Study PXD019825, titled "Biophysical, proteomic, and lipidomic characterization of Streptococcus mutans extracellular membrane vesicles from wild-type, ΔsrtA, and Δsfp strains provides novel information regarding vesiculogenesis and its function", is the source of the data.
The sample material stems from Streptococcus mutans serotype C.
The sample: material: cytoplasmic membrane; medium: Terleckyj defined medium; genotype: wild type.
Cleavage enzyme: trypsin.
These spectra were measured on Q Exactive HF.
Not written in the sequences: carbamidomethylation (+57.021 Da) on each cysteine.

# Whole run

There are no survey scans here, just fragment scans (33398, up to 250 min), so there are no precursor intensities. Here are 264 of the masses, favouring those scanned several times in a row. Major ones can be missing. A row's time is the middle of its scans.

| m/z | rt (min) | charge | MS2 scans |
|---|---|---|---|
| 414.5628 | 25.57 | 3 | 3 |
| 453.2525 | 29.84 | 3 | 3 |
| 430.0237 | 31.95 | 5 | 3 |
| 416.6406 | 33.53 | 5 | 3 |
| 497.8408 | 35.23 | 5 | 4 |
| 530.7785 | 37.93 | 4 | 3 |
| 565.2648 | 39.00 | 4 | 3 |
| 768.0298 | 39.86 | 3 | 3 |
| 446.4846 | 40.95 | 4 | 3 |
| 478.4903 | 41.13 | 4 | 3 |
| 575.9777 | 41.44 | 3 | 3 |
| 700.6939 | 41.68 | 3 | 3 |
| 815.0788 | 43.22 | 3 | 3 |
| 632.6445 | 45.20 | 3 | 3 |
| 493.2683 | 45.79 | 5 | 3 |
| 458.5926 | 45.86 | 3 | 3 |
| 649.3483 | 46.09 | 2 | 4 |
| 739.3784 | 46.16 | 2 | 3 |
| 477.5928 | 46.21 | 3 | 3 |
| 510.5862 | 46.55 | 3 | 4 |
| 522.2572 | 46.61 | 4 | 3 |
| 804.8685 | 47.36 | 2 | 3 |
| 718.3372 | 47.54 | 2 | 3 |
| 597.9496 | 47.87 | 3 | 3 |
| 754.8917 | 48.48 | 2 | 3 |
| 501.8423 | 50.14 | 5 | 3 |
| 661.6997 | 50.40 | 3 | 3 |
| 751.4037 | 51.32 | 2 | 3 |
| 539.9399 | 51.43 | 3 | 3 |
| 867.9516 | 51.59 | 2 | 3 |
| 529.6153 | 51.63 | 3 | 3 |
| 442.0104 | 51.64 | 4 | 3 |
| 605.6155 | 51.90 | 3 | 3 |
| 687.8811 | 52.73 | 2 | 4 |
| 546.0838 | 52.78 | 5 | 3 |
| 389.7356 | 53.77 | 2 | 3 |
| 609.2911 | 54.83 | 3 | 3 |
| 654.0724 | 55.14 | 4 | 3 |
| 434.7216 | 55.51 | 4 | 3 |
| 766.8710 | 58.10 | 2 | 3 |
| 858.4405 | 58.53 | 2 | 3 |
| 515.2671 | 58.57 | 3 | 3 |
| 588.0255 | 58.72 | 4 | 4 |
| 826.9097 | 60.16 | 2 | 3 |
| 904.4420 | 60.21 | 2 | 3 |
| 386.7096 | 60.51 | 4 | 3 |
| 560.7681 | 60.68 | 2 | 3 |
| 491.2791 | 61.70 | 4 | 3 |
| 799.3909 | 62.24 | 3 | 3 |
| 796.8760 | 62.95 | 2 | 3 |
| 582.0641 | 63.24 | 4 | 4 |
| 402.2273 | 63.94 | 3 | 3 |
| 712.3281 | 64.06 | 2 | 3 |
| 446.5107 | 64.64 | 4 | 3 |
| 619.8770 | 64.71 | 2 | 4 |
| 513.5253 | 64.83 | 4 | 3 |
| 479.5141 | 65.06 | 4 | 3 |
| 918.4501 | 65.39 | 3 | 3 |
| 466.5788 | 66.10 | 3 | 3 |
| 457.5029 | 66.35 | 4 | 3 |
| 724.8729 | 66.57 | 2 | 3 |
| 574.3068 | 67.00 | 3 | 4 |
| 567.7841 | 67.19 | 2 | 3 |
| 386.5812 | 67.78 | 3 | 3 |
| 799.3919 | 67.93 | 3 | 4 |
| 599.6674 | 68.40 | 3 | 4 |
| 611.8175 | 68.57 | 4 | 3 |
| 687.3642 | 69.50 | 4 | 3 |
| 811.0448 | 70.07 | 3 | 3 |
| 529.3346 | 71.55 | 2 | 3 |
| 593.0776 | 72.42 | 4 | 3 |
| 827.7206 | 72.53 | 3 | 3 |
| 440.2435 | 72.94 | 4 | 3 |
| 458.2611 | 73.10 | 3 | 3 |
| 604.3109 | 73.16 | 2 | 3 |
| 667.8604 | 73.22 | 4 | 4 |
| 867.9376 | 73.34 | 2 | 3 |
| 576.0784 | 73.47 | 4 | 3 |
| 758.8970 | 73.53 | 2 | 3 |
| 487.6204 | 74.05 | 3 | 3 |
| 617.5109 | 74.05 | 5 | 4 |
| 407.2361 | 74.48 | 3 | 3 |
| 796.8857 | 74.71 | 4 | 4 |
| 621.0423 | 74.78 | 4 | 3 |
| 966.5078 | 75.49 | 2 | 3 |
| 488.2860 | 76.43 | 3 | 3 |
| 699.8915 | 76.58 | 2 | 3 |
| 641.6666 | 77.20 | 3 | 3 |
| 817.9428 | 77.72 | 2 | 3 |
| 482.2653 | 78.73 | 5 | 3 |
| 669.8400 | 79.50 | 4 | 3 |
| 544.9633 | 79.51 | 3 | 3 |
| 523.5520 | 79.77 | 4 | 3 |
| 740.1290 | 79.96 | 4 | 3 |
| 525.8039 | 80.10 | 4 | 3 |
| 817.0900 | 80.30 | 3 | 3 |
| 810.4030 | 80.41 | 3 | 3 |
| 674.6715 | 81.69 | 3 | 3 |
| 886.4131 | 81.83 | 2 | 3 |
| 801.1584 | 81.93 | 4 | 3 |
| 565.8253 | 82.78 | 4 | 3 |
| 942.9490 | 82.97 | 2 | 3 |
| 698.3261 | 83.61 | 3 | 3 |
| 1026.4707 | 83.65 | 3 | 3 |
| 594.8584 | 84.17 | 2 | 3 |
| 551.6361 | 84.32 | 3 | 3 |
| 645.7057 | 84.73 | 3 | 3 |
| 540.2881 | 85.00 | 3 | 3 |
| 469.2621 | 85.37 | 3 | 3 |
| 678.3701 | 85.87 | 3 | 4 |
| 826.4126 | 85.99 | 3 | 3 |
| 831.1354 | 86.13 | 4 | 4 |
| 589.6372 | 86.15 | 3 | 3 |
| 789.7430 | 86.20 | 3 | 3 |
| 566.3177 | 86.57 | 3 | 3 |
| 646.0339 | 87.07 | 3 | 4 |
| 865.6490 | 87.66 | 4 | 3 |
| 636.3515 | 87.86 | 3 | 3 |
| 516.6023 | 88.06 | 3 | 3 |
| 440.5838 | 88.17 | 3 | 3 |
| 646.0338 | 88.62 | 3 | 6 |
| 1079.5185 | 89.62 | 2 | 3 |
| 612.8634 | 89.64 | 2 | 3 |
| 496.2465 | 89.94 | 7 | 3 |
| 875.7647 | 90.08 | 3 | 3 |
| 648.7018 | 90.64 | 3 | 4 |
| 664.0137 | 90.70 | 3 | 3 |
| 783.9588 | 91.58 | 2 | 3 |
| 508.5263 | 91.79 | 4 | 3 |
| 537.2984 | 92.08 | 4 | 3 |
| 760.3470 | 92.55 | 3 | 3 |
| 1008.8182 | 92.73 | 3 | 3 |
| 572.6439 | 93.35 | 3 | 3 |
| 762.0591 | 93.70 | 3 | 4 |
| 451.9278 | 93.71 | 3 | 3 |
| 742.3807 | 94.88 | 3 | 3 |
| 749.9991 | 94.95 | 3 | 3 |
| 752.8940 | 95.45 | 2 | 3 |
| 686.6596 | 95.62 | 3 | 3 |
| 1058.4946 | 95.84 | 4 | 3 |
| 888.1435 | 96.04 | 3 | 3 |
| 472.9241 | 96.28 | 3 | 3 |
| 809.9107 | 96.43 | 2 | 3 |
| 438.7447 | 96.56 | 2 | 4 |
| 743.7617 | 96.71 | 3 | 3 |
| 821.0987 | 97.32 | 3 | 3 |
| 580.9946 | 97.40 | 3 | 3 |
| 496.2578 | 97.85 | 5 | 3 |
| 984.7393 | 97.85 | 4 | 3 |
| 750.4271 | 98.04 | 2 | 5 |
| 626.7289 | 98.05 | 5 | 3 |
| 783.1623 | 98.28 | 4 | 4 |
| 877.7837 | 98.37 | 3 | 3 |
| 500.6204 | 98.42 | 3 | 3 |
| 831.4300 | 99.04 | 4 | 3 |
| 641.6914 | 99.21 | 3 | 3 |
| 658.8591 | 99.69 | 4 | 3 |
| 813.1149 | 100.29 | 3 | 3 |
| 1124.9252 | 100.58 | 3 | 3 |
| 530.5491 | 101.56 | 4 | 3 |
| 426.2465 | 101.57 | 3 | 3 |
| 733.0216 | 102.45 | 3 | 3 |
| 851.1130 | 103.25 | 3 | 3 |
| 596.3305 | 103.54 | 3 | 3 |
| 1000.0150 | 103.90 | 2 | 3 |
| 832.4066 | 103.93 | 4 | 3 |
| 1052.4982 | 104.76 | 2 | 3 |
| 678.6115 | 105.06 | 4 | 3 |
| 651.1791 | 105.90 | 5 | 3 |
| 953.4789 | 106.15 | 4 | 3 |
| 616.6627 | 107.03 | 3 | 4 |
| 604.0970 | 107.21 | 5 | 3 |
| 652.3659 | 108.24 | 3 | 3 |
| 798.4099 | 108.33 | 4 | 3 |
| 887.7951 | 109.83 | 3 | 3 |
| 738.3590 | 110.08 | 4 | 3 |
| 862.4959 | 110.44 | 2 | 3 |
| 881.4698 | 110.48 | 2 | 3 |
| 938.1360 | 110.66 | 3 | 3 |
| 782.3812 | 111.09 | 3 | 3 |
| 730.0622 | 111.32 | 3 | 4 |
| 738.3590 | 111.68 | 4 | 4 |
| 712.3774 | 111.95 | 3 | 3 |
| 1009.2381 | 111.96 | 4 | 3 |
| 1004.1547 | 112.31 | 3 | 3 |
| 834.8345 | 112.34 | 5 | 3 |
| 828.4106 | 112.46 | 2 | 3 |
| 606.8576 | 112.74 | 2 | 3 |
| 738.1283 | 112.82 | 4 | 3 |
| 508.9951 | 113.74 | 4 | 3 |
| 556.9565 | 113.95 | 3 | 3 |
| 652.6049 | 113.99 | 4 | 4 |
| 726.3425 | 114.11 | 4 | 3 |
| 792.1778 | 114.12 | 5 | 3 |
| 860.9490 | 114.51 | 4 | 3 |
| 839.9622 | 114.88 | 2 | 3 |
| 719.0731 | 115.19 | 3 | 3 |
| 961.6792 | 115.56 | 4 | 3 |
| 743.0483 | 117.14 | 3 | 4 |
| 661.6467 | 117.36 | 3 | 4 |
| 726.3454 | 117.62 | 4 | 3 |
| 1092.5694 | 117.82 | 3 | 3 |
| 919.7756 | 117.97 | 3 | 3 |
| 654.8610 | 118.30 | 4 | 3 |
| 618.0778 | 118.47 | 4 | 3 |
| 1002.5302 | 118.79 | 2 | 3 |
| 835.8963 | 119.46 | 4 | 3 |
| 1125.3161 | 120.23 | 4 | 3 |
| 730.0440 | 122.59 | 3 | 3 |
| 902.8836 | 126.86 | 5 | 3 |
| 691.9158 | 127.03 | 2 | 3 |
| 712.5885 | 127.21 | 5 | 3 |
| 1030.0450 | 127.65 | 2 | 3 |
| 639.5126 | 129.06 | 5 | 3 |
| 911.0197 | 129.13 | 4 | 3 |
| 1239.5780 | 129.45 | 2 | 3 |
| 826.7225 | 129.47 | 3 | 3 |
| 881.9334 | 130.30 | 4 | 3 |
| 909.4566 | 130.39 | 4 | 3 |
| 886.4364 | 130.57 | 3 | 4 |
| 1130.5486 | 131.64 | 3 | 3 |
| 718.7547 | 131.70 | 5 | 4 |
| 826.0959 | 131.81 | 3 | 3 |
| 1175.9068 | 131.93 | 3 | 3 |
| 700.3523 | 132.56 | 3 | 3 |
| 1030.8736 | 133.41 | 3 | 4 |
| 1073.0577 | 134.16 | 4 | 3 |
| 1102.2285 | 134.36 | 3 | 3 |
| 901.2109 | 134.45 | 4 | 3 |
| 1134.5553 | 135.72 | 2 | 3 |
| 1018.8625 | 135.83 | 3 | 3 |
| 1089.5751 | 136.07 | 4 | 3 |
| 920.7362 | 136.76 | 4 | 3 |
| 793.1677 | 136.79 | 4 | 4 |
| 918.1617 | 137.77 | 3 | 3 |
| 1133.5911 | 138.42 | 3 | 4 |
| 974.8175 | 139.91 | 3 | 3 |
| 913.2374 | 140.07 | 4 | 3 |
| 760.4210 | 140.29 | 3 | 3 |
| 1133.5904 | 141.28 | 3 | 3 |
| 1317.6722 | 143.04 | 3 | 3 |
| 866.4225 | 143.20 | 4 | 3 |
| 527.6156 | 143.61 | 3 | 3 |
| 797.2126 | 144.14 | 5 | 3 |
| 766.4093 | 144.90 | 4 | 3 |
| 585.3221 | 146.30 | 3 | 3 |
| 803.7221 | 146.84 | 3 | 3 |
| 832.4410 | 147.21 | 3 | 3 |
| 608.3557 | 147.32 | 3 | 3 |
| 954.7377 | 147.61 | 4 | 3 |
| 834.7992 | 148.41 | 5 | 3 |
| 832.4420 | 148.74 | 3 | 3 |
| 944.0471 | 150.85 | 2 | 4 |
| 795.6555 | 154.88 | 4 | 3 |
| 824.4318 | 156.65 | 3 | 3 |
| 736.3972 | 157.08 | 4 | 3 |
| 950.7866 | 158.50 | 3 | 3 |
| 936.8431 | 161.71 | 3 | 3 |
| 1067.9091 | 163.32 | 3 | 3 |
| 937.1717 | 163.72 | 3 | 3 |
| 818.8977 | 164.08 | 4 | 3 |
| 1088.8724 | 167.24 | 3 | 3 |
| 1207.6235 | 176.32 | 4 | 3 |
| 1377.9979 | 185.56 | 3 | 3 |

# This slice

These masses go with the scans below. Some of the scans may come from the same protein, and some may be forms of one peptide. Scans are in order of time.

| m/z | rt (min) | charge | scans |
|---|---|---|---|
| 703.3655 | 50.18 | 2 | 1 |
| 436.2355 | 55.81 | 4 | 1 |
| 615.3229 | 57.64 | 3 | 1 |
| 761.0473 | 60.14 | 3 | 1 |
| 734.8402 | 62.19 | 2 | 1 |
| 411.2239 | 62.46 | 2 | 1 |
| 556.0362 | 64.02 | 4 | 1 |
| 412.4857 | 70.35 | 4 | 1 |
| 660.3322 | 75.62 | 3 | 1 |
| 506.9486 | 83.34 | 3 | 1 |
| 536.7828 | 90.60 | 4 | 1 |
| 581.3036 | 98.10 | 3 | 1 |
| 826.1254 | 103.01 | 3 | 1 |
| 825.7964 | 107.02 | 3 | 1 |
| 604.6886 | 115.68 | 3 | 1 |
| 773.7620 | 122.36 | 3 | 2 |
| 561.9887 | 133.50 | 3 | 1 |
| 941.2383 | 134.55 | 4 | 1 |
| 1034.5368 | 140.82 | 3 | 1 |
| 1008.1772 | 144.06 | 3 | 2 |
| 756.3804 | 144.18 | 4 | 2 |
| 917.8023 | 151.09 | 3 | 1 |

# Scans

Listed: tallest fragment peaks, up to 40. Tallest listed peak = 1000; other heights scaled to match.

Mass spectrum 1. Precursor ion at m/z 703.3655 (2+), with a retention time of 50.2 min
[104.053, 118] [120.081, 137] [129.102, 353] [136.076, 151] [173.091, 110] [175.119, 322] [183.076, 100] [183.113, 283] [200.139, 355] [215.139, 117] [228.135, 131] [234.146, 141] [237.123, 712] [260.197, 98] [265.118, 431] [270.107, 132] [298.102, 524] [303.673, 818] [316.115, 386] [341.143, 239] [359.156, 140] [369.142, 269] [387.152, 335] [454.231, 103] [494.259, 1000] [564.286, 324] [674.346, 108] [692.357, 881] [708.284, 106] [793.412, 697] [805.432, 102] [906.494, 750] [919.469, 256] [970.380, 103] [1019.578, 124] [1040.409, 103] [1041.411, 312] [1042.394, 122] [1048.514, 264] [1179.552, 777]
ID: EADAIITPTPYSK
P(correct): 99%
Fragment matches: y4 494.259; y6 692.357; y8 906.494; y7 793.412; b3-H2O 298.102; b3 316.115; y1-H2O 129.102; b4 387.152; b4-H2O 369.142; imm. Y 136.076; y2 234.146; a4 359.156; y9 1019.578; int. IT 215.139; a2 173.091; y6-H2O 674.346; b2-H2O 183.076

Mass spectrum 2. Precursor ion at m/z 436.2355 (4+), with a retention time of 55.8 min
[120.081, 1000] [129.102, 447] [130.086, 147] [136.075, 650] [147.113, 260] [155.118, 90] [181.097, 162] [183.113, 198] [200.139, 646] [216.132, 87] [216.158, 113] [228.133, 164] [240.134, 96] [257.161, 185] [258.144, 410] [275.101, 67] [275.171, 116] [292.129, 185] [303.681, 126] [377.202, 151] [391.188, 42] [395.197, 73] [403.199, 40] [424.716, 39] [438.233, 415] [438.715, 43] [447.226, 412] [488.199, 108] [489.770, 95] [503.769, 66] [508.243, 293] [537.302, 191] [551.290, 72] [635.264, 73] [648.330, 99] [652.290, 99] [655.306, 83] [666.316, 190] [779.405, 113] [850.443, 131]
ID: NIDKVAHDLAQVYQK
P(correct): 99%
Fragment matches: imm. Y 136.075; a2 200.139; y1-H2O 129.102; y3 438.233; b8^2+ 447.226; y2-NH3 258.144; y1 147.113; y4 537.302; y2-H2O 257.161; int. YQ 292.129; b2 228.133; y1-NH3 130.086; y2 275.171; y5-NH3 648.330; y9^2+ 551.290; b9^2+ 503.769; b8-NH3^2+ 438.715

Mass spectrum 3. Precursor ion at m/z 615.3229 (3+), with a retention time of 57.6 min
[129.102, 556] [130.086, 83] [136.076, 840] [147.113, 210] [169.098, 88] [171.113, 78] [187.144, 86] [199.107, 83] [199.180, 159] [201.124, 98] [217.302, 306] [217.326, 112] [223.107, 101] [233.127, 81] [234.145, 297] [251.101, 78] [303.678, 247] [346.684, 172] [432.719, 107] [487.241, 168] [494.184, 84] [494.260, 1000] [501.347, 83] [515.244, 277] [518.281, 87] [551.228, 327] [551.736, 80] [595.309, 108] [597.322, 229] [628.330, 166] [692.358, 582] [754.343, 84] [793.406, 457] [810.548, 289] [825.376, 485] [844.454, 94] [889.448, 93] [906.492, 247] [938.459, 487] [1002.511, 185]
Compared with scan 1, this peptide measures about 438.23 Da heavier. Recurring here: that scan's y2, y4, y6, y7 and y8. Moved by the same mass: that scan's b3 to 754.343 (b6 here), b4 to 825.376 (b7 here).
ID: FYKEADAIITPTPYSK
P(correct): 99%
Fragment matches: y4 494.260; imm. Y 136.076; y6 692.358; y1-H2O 129.102; b8 938.459; b7 825.376; y7 793.406; y2 234.145; y8 906.492; y1 147.113; y6^2+ 346.684; y5 595.309; int. YS-CO 223.107; b6 754.343; y1-NH3 130.086; y3^2+ 199.107; int. YS 251.101

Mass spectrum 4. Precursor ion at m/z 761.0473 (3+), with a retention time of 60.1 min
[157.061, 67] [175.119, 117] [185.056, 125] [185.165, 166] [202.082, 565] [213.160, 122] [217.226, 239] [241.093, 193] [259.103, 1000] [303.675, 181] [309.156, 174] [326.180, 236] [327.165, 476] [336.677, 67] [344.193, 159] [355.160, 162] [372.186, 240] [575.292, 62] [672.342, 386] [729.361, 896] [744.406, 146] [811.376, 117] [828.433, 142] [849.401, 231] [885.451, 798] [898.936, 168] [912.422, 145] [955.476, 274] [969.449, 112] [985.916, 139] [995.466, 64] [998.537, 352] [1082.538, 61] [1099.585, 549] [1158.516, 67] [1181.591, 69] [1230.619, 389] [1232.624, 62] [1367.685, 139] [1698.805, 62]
ID: SNGIIVTNDHMTLGVGPGQTNR
P(correct): 99%
Fragment matches: b3 259.103; y7 729.361; y9 885.451; b2 202.082; y11 1099.585; y12 1230.619; y6 672.342; y10 998.537; y18^2+ 955.476; b4 372.186; y16^2+ 849.401; b3-H2O 241.093; y17^2+ 898.936; int. IV-CO 185.165; b4-NH3 355.160; a4 344.193; y8 828.433; y13 1367.685; b2-NH3 185.056; int. IV 213.160; y1 175.119; y6^2+ 336.677; y5 575.292

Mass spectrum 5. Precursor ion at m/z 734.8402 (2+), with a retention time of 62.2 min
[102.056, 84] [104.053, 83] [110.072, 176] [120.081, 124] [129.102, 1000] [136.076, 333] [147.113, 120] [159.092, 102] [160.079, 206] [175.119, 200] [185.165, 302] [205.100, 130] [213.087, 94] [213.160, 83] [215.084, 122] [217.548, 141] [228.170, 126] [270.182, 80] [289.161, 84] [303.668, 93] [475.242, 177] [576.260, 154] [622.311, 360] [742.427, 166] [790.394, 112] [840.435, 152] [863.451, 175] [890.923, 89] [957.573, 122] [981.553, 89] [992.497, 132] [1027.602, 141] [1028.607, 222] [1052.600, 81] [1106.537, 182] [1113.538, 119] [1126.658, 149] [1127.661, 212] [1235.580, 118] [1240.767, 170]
ID: MTENEQIFWNR with an M+1 precursor
P(correct): 99%
Fragment matches: y4 622.311; y1 175.119; y8 1106.537; y3 475.242; y6 863.451; y7 992.497; a2 205.100; imm. F 120.081; b2-H2O 215.084; y9 1235.580; imm. W 159.092; imm. E 102.056; y2 289.161; imm. M 104.053

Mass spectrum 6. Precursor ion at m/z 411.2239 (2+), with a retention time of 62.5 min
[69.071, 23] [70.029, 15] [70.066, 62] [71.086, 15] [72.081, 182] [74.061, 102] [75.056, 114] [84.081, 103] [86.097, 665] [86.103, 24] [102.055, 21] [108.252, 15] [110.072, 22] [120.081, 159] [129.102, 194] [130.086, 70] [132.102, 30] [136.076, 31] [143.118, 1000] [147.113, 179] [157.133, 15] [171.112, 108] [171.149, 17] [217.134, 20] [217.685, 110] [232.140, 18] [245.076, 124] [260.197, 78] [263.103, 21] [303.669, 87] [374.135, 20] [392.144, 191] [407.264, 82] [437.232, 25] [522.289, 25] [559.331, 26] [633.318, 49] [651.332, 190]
ID: GIEDFIK
P(correct): 99%
Fragment matches: a2 143.118; imm. L/I 86.097; y1-H2O 129.102; int. EDF 392.144; y5 651.332; y1 147.113; imm. F 120.081; int. ED 245.076; b2 171.112; imm. K-NH3 84.081; y3 407.264; y2 260.197; y1-NH3 130.086; y5-H2O 633.318; y4 522.289; int. DF 263.103; imm. E 102.055; int. EDF-H2O 374.135

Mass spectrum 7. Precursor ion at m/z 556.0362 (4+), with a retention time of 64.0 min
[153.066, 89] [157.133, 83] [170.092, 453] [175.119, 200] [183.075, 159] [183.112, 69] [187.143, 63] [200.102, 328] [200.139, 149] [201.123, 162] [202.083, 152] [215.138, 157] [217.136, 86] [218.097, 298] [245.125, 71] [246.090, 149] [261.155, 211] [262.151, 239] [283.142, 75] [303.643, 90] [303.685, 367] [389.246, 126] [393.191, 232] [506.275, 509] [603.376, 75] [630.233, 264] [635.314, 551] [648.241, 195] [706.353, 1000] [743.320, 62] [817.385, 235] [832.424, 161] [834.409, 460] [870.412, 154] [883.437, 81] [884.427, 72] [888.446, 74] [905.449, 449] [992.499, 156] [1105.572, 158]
ID: NMLAQDDSLKIEMETIKNK
P(correct): 90%
Fragment matches: a2 218.097; y2 261.155; y14^2+ 832.424; y9 1105.572; y8 992.499; b2 246.090; y3 389.246; y5 603.376
Another precursor seems to contribute: NSETDTIAQAELMSR (3+), giving y1 175.119; y2 262.151; y3 393.191; y5 635.314; b6 648.241; y6 706.353; y7 834.409

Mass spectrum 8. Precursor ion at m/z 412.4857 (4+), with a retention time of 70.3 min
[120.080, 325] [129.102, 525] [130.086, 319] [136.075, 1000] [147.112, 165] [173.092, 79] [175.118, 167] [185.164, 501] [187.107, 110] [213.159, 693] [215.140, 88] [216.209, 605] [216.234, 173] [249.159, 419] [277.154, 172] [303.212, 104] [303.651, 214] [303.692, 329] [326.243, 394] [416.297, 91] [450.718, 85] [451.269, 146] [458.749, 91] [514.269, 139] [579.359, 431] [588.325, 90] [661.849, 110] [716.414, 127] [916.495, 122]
ID: VLLYLEAEHYLRK
P(correct): 99%
Fragment matches: imm. Y 136.075; b2 213.159; y1-H2O 129.102; a2 185.164; y4 579.359; int. LY-CO 249.159; b3 326.243; y1-NH3 130.086; int. LY 277.154; y1 147.112; y8-H2O^2+ 514.269; y5 716.414; y7 916.495; y2 303.212; y7^2+ 458.749; y3 416.297

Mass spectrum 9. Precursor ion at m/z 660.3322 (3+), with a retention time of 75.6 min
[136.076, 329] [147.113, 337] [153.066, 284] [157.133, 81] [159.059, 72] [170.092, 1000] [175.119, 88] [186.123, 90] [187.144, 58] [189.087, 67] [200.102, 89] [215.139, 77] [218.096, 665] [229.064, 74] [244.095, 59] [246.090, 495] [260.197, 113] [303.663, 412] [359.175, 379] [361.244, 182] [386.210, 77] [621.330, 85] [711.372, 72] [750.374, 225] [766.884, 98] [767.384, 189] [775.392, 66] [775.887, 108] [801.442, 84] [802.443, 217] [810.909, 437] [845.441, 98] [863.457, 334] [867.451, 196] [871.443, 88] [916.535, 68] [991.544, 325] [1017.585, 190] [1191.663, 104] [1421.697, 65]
Relative to scan 7, the neutral mass is about 242.14 Da lighter. Shared peaks include scan 7's b2. Moved by the same mass: scan 7's y5 to 361.244 (y3 here), y8 to 750.374 (y6 here).
ID: NMLAQDDSLKIEMETIK
P(correct): 99%
Fragment matches: a2 218.096; b2 246.090; y14^2+ 810.909; b3 359.175; y1 147.113; y7 863.457; y8 991.544; y6 750.374; y15^2+ 867.451; y3 361.244; y2 260.197; y13^2+ isotope 775.887; y10 1191.663; y13-NH3^2+ 766.884; y7-H2O 845.441; int. AQ 200.102; y5 621.330; int. TI 215.139; b2-NH3 229.064; y12^2+ 711.372; y13^2+ 775.392; int. QD 244.095; int. TI-CO 187.144

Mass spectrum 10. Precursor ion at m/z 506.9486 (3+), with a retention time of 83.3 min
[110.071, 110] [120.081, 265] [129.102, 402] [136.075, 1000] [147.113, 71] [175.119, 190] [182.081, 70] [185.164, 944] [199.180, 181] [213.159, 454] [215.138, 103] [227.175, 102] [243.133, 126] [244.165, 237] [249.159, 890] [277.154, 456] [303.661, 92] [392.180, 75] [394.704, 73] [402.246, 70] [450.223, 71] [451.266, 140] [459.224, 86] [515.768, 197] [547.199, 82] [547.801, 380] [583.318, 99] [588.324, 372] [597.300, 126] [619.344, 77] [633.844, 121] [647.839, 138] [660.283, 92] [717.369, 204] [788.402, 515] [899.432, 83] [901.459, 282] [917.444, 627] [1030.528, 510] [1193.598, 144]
Compared with scan 8, the neutral mass is about 128.09 Da lighter. Shared peaks include scan 8's b2. Moved by the same mass, divided by the ion's charge: scan 8's y2 to 175.119 (y1 here), y4 to 451.266 (y3 here), y5 to 588.324 (y4 here), y7 to 788.402 (y6 here), y7^2+ to 394.704 (y6^2+ here).
ID: VLLYLEAEHYLR
P(correct): 99%
Fragment matches: imm. Y 136.075; a2 185.164; int. LY-CO 249.159; y7 917.444; y6 788.402; y8 1030.528; int. LY 277.154; b2 213.159; y4 588.324; y5 717.369; y8^2+ 515.768; y1 175.119; int. LL-CO 199.180; y9 1193.598; y3 451.266; int. LE 243.133; y9^2+ 597.300; imm. H 110.071; int. LE-CO 215.138; int. LL 227.175; y7^2+ 459.224; y7-H2O 899.432; y6^2+ 394.704; y7-H2O^2+ 450.223

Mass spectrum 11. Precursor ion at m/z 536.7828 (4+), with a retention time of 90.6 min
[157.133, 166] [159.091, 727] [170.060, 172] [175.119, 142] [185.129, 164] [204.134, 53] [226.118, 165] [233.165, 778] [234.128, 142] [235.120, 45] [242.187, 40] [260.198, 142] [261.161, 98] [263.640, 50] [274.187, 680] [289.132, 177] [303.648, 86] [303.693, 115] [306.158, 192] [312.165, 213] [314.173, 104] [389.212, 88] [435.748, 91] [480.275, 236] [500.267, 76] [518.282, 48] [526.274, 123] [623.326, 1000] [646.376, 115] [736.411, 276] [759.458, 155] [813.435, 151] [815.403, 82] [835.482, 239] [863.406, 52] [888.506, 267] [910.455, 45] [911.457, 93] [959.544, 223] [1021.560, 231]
ID: FIWFGETNKWVIPHDVR
P(correct): 99%
Fragment matches: y5 623.326; a2 233.165; imm. W 159.091; y2 274.187; y6 736.411; y7 835.482; y8 1021.560; y5^2+ 312.165; y1 175.119; y4 526.274; b2 261.161; y3 389.212; b7-H2O 863.406; y4^2+ 263.640; int. PH 235.120

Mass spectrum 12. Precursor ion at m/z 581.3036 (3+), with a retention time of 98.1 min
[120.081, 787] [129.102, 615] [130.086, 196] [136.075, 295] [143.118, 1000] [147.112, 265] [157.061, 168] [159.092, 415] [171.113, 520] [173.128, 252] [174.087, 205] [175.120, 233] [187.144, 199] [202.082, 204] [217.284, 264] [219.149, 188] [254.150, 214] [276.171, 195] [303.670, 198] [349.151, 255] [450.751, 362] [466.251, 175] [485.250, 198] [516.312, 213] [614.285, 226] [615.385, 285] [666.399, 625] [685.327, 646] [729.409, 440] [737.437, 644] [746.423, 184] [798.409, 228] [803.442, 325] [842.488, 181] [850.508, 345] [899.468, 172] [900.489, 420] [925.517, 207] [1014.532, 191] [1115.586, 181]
ID: NSFVGSNWIAPFFKK
P(correct): 90%
Fragment matches: imm. F 120.081; y6 737.437; y5 666.399; y1-H2O 129.102; imm. W 159.092; y7 850.508; y1 147.112; b3 349.151; b14^2+ 798.409; a2 174.087; b2 202.082; int. NWIA 485.250; y1-NH3 130.086
Another precursor seems to contribute: GIASILATGGPGMVNAALK (3+), giving b2 171.113; y5 516.312; y6 615.385; y7 746.423; y8 803.442; y12 1115.586

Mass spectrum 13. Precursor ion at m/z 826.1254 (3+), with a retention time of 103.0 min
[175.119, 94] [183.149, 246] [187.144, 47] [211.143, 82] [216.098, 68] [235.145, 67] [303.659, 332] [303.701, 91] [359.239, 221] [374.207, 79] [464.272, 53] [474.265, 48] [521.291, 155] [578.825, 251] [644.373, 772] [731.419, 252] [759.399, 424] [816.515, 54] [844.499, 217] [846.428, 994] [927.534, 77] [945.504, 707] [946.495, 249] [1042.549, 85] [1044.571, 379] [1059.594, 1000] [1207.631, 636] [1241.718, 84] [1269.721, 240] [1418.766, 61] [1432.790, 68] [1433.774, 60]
ID: RLIAGYGITNPIYVVSN(deam)GIDLAR
P(correct): 99%
Fragment matches: b10 1059.594; y8 846.428; y6 644.373; y9 945.504; y11 1207.631; y7 759.399; y10 1044.571; b7 731.419; b11^2+ 578.825; int. PI-CO 183.149; b12 1269.721; y3 359.239; b8 844.499; b10-H2O^2+ 521.291; y1 175.119; int. PI 211.143; int. PIY 374.207; b9-H2O 927.534; b13 1432.790; int. TN 216.098; b9-H2O^2+ 464.272; y4 474.265

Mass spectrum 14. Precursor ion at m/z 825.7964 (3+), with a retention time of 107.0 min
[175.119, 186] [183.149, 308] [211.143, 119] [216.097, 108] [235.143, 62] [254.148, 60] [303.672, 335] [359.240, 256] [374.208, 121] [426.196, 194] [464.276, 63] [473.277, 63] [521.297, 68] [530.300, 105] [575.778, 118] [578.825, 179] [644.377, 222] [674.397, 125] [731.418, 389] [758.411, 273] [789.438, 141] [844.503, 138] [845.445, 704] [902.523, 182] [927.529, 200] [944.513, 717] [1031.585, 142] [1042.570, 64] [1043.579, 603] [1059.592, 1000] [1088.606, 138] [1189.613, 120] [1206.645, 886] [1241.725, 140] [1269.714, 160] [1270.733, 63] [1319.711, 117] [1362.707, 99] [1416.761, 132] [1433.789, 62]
Relative to scan 13, this peptide measures about 0.99 Da lighter. Recurring here: that scan's b7, b8, b10, b11^2+, b12, y1, y3 and y6. Moved by the same mass: scan 13's y7 to 758.411, y8 to 845.445, y9 to 944.513, y10 to 1043.579, y11 to 1206.645.
ID: RLIAGYGITNPIYVVSNGIDLAR
P(correct): 99%
Fragment matches: b10 1059.592; y11 1206.645; y9 944.513; y8 845.445; y10 1043.579; b7 731.418; int. PI-CO 183.149; y7 758.411; y3 359.240; y6 644.377; b9-H2O 927.529; y1 175.119; b11^2+ 578.825; b12 1269.714; a12 1241.725; b8 844.503; b6 674.397; int. PIY 374.208; y11-NH3 1189.613; int. PI 211.143; int. TN 216.097; b10^2+ 530.300; b10-H2O^2+ 521.297; b10-NH3 1042.570; b9^2+ 473.277; b9-H2O^2+ 464.276

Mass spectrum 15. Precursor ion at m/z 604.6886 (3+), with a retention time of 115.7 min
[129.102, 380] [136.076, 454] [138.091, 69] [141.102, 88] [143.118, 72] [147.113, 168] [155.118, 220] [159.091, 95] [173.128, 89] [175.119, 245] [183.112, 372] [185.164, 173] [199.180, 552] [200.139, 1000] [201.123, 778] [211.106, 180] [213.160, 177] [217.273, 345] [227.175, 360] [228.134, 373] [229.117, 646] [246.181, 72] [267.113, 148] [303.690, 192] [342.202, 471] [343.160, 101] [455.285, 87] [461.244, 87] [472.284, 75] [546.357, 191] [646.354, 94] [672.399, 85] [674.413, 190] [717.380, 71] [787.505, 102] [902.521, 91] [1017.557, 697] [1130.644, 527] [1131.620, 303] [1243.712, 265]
ID: NLDLLLIDDIQSLAKK
P(correct): 99%
Fragment matches: a2 200.139; y9 1017.557; y10 1130.644; int. LDL 342.202; y1-H2O 129.102; b2 228.134; y11 1243.712; y5 546.357; y6 674.413; b2-NH3 211.106; y1 147.113; y7 787.505; b3 343.160; y8 902.521; int. LDLL 455.285

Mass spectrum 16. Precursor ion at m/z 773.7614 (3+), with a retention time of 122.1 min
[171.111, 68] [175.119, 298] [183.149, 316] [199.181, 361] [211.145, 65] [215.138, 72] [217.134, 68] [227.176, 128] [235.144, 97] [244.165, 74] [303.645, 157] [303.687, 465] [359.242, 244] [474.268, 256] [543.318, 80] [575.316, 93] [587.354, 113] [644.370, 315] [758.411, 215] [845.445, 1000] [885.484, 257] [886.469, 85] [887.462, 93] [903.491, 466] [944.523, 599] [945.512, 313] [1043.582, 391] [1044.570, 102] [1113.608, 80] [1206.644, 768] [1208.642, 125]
Against scan 14, this peptide measures about 156.11 Da lighter. Recurring here: that scan's y1, y3, y6, y7, y8, y9, y10 and y11. Shifted by that mass: scan 14's b7 to 575.316 (b6 here), b10 to 903.491 (b9 here), b12 to 1113.608 (b11 here).
ID: LIAGYGITNPIYVVSNGIDLAR
P(correct): 99%
Fragment matches: y8 845.445; y11 1206.644; y9 944.523; b9 903.491; y10 1043.582; a2 199.181; int. PI-CO 183.149; y6 644.370; y1 175.119; b9-H2O 885.484; y4 474.268; y3 359.242; y7 758.411; b2 227.176; y5 587.354; b6 575.316; b9-NH3 886.469; b11 1113.608; int. IT 215.138; int. GI 171.111; int. PI 211.145

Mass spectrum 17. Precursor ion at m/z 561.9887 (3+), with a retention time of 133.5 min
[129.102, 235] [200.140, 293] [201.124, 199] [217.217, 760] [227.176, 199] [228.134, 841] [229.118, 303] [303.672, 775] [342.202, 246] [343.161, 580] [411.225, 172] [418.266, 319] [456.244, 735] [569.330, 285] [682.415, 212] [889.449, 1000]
Compared with scan 15, the neutral mass is about 128.10 Da lighter. Shared peaks include that scan's b2 and b3. Moved by the same mass: that scan's y5 to 418.266 (y4 here).
ID: NLDLLLIDDIQSLAK
P(correct): 99%
Fragment matches: b2 228.134; b4 456.244; b3 343.161; y4 418.266; int. LD 229.118; a2 200.140; b5 569.330; int. LDL 342.202; y1-H2O 129.102; b6 682.415; y2-NH3 201.124; int. LL 227.176

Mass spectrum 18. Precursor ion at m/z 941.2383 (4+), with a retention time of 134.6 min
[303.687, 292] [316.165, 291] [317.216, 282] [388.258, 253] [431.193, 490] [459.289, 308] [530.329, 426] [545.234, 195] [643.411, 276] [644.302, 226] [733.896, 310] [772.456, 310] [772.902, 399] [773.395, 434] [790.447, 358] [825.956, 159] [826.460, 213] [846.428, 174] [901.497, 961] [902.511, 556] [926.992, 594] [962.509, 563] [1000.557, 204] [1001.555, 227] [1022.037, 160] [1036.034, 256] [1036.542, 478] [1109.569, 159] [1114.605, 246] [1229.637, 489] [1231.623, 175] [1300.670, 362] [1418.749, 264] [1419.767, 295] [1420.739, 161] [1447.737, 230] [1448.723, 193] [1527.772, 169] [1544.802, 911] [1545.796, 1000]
ID: IAIDQAKDRLDGAVLASDAFFPFADNVEEIAAAGIK
P(correct): 99%
Fragment matches: y15 isotope 1545.796; y9 901.497; y15 1544.802; b18^2+ 926.992; b19^2+ 962.509; int. PFAD 431.193; y12 1229.637; b20^2+ isotope 1036.542; y6 530.329; y15^2+ 772.902; y13 1300.670; b15^2+ 790.447; b14^2+ 733.896; y8 772.456; y5 459.289; int. PFA 316.165; y3 317.216; y7 643.411; b20^2+ 1036.034; y4 388.258; y11 1114.605; y14 1447.737; y10 isotope 1001.555; int. PFADNV 644.302; b16^2+ isotope 826.460; y10 1000.557; int. PFADN 545.234; b23^2+ 1231.623; y16^2+ 846.428; y15-NH3 1527.772; b16^2+ 825.956; b21^2+ 1109.569

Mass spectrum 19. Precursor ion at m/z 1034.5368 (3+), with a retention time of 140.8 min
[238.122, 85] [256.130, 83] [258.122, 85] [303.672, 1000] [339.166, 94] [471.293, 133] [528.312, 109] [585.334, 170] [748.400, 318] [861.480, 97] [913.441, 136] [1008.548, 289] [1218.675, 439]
ID: WAFTASVSVADLPGTTYNPLFIYGGPGLGK with an M+2 precursor
P(correct): 85%
Fragment matches: y12 1218.675; y8 748.400; y10 1008.548; y7 585.334; y5 471.293; y6 528.312; y9 861.480; b2 258.122; int. PGT 256.130

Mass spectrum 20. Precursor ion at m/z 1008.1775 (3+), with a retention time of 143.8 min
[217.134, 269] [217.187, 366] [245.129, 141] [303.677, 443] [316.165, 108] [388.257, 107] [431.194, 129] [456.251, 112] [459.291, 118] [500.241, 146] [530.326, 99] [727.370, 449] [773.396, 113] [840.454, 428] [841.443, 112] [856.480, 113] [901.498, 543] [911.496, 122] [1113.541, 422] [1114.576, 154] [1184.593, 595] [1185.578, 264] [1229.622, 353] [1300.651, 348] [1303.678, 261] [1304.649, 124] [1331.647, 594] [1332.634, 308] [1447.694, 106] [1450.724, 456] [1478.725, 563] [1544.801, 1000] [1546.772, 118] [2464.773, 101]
Against scan 18, the neutral mass is about 739.41 Da lighter. The peaks in common include scan 18's y4, y5, y6, y9, y12, y13 and y15. Moved by the same mass, divided by the ion's charge: that scan's b16^2+ to 456.251 (b9^2+ here).
ID: DRLDGAVLASDAFFPFADNVEEIAAAGIK
P(correct): 99%
Fragment matches: y15 1544.801; b12 1184.593; b13 1331.647; b14 1478.725; y9 901.498; a14 1450.724; b7 727.370; b8 840.454; b11 1113.541; y12 1229.622; y13 1300.651; int. FP-CO 217.134; b4 500.241; int. FP 245.129; int. PFAD 431.194; b9 911.496; y5 459.291; b9^2+ 456.251; int. PFA 316.165; y4 388.257; y6 530.326

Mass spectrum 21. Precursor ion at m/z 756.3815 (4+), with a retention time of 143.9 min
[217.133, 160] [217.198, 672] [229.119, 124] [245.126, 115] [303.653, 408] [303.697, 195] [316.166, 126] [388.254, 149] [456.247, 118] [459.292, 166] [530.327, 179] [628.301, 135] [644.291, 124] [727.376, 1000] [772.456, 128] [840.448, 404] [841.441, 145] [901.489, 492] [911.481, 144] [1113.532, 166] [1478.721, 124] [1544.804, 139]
The same neutral mass as scan 20, in a different charge state and at about the same time. The peaks in common include scan 20's b9^2+, b11, b14, y4, y5, y6, y9 and y15.
ID: DRLDGAVLASDAFFPFADNVEEIAAAGIK
P(correct): 90%
Fragment matches: b7 727.376; y9 901.489; b8 840.448; y6 530.327; y5 459.292; b11 1113.532; int. FP-CO 217.133; y4 388.254; b9 911.481; y15 1544.804; b6 628.301; y8 772.456; int. PFA 316.166; b14 1478.721; int. LD 229.119; b9^2+ 456.247; int. FP 245.126

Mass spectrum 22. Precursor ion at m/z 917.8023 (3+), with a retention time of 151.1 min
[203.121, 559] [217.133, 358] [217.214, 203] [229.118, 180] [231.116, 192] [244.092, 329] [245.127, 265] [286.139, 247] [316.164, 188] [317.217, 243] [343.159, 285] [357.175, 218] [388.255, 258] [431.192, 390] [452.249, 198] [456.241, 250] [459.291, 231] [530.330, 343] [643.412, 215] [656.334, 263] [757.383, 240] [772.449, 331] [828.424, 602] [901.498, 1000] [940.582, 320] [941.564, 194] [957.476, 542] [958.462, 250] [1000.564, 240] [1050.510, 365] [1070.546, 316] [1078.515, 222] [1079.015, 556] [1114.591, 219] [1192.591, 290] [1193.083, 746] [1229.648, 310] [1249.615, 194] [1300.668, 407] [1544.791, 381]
Relative to scan 21, the neutral mass is about 271.11 Da lighter. Recurring here: scan 21's y4, y5, y6, y8, y9 and y15.
ID: LDGAVLASDAFFPFADNVEEIAAAGIK
P(correct): 99%
Fragment matches: y9 901.498; y13 1300.668; int. PFAD 431.192; y15 1544.791; y6 530.330; y8 772.449; int. DGA 244.092; y12 1229.648; int. NVE 343.159; y4 388.255; b5 456.241; b3 286.139; y3 317.217; y10 1000.564; y5 459.291; b4 357.175; y7 643.412; int. PFA 316.164; b2 229.118

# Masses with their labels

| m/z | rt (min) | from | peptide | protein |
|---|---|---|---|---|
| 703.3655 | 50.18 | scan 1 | EADAIITPTPYSK | Glycosyltransferase (A0AAX1K2N6) |
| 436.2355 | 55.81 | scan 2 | NIDKVAHDLAQVYQK | Glycosyltransferase (A0AAX1K2N6) |
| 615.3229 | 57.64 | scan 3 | FYKEADAIITPTPYSK | Glycosyltransferase (A0AAX1K2N6) |
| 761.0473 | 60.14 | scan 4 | SNGIIVTNDHMTLGVGPGQTNR | purH |
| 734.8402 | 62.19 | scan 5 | MTENEQIFWNR with an M+1 precursor | dnaA |
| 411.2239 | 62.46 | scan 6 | GIEDFIK | Glycosyltransferase (A0AAX1K2N6) |
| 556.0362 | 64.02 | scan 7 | NMLAQDDSLKIEMETIKNK | dnaA |
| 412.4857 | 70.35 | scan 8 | VLLYLEAEHYLRK | Glycosyltransferase (A0AAX1K2N6) |
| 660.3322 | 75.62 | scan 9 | NMLAQDDSLKIEMETIK | dnaA |
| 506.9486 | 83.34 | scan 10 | VLLYLEAEHYLR | Glycosyltransferase (A0AAX1K2N6) |
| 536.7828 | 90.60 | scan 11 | FIWFGETNKWVIPHDVR | Glycosyltransferase (A0AAX1K2N6) |
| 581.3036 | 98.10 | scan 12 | NSFVGSNWIAPFFKK | Glycosyltransferase (A0AAX1K2N6) |
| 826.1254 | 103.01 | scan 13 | RLIAGYGITNPIYVVSN(deam)GIDLAR | Glycosyltransferase (A0AAX1K2N6) |
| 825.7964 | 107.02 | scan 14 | RLIAGYGITNPIYVVSNGIDLAR | Glycosyltransferase (A0AAX1K2N6) |
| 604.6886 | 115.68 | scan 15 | NLDLLLIDDIQSLAKK | dnaA |
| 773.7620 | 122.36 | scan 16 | LIAGYGITNPIYVVSNGIDLAR | Glycosyltransferase (A0AAX1K2N6) |
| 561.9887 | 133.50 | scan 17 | NLDLLLIDDIQSLAK | dnaA |
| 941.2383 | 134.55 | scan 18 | IAIDQAKDRLDGAVLASDAFFPFADNVEEIAAAGIK | purH |
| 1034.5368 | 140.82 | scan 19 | WAFTASVSVADLPGTTYNPLFIYGGPGLGK with an M+2 precursor | dnaA |
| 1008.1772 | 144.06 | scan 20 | DRLDGAVLASDAFFPFADNVEEIAAAGIK | purH |
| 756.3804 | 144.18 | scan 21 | DRLDGAVLASDAFFPFADNVEEIAAAGIK | purH |
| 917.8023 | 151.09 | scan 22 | LDGAVLASDAFFPFADNVEEIAAAGIK | purH |

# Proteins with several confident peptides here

- Scans 1, 2, 3, 6, 8, 10, 11, 12, 13, 14 and 16: 10 peptides of Glycosyltransferase (IGS65_000790, A0AAX1K2N6). These scans cover residues 3-15, 83-97, 102-140, 175-181, 191-207 and 314-328 of its 332 residues.
- Scans 4, 18, 20, 21 and 22: 4 peptides of Bifunctional purine biosynthesis protein PurH (purH, Q8DWK8). These scans cover residues 418-439 and 445-480 of its 515 residues.
- Scans 5, 7, 9, 15, 17 and 19: 6 peptides of Chromosomal replication initiator protein DnaA (dnaA, Q8DWN9). These scans cover residues 1-11, 129-158, 208-223 and 432-450 of its 452 residues.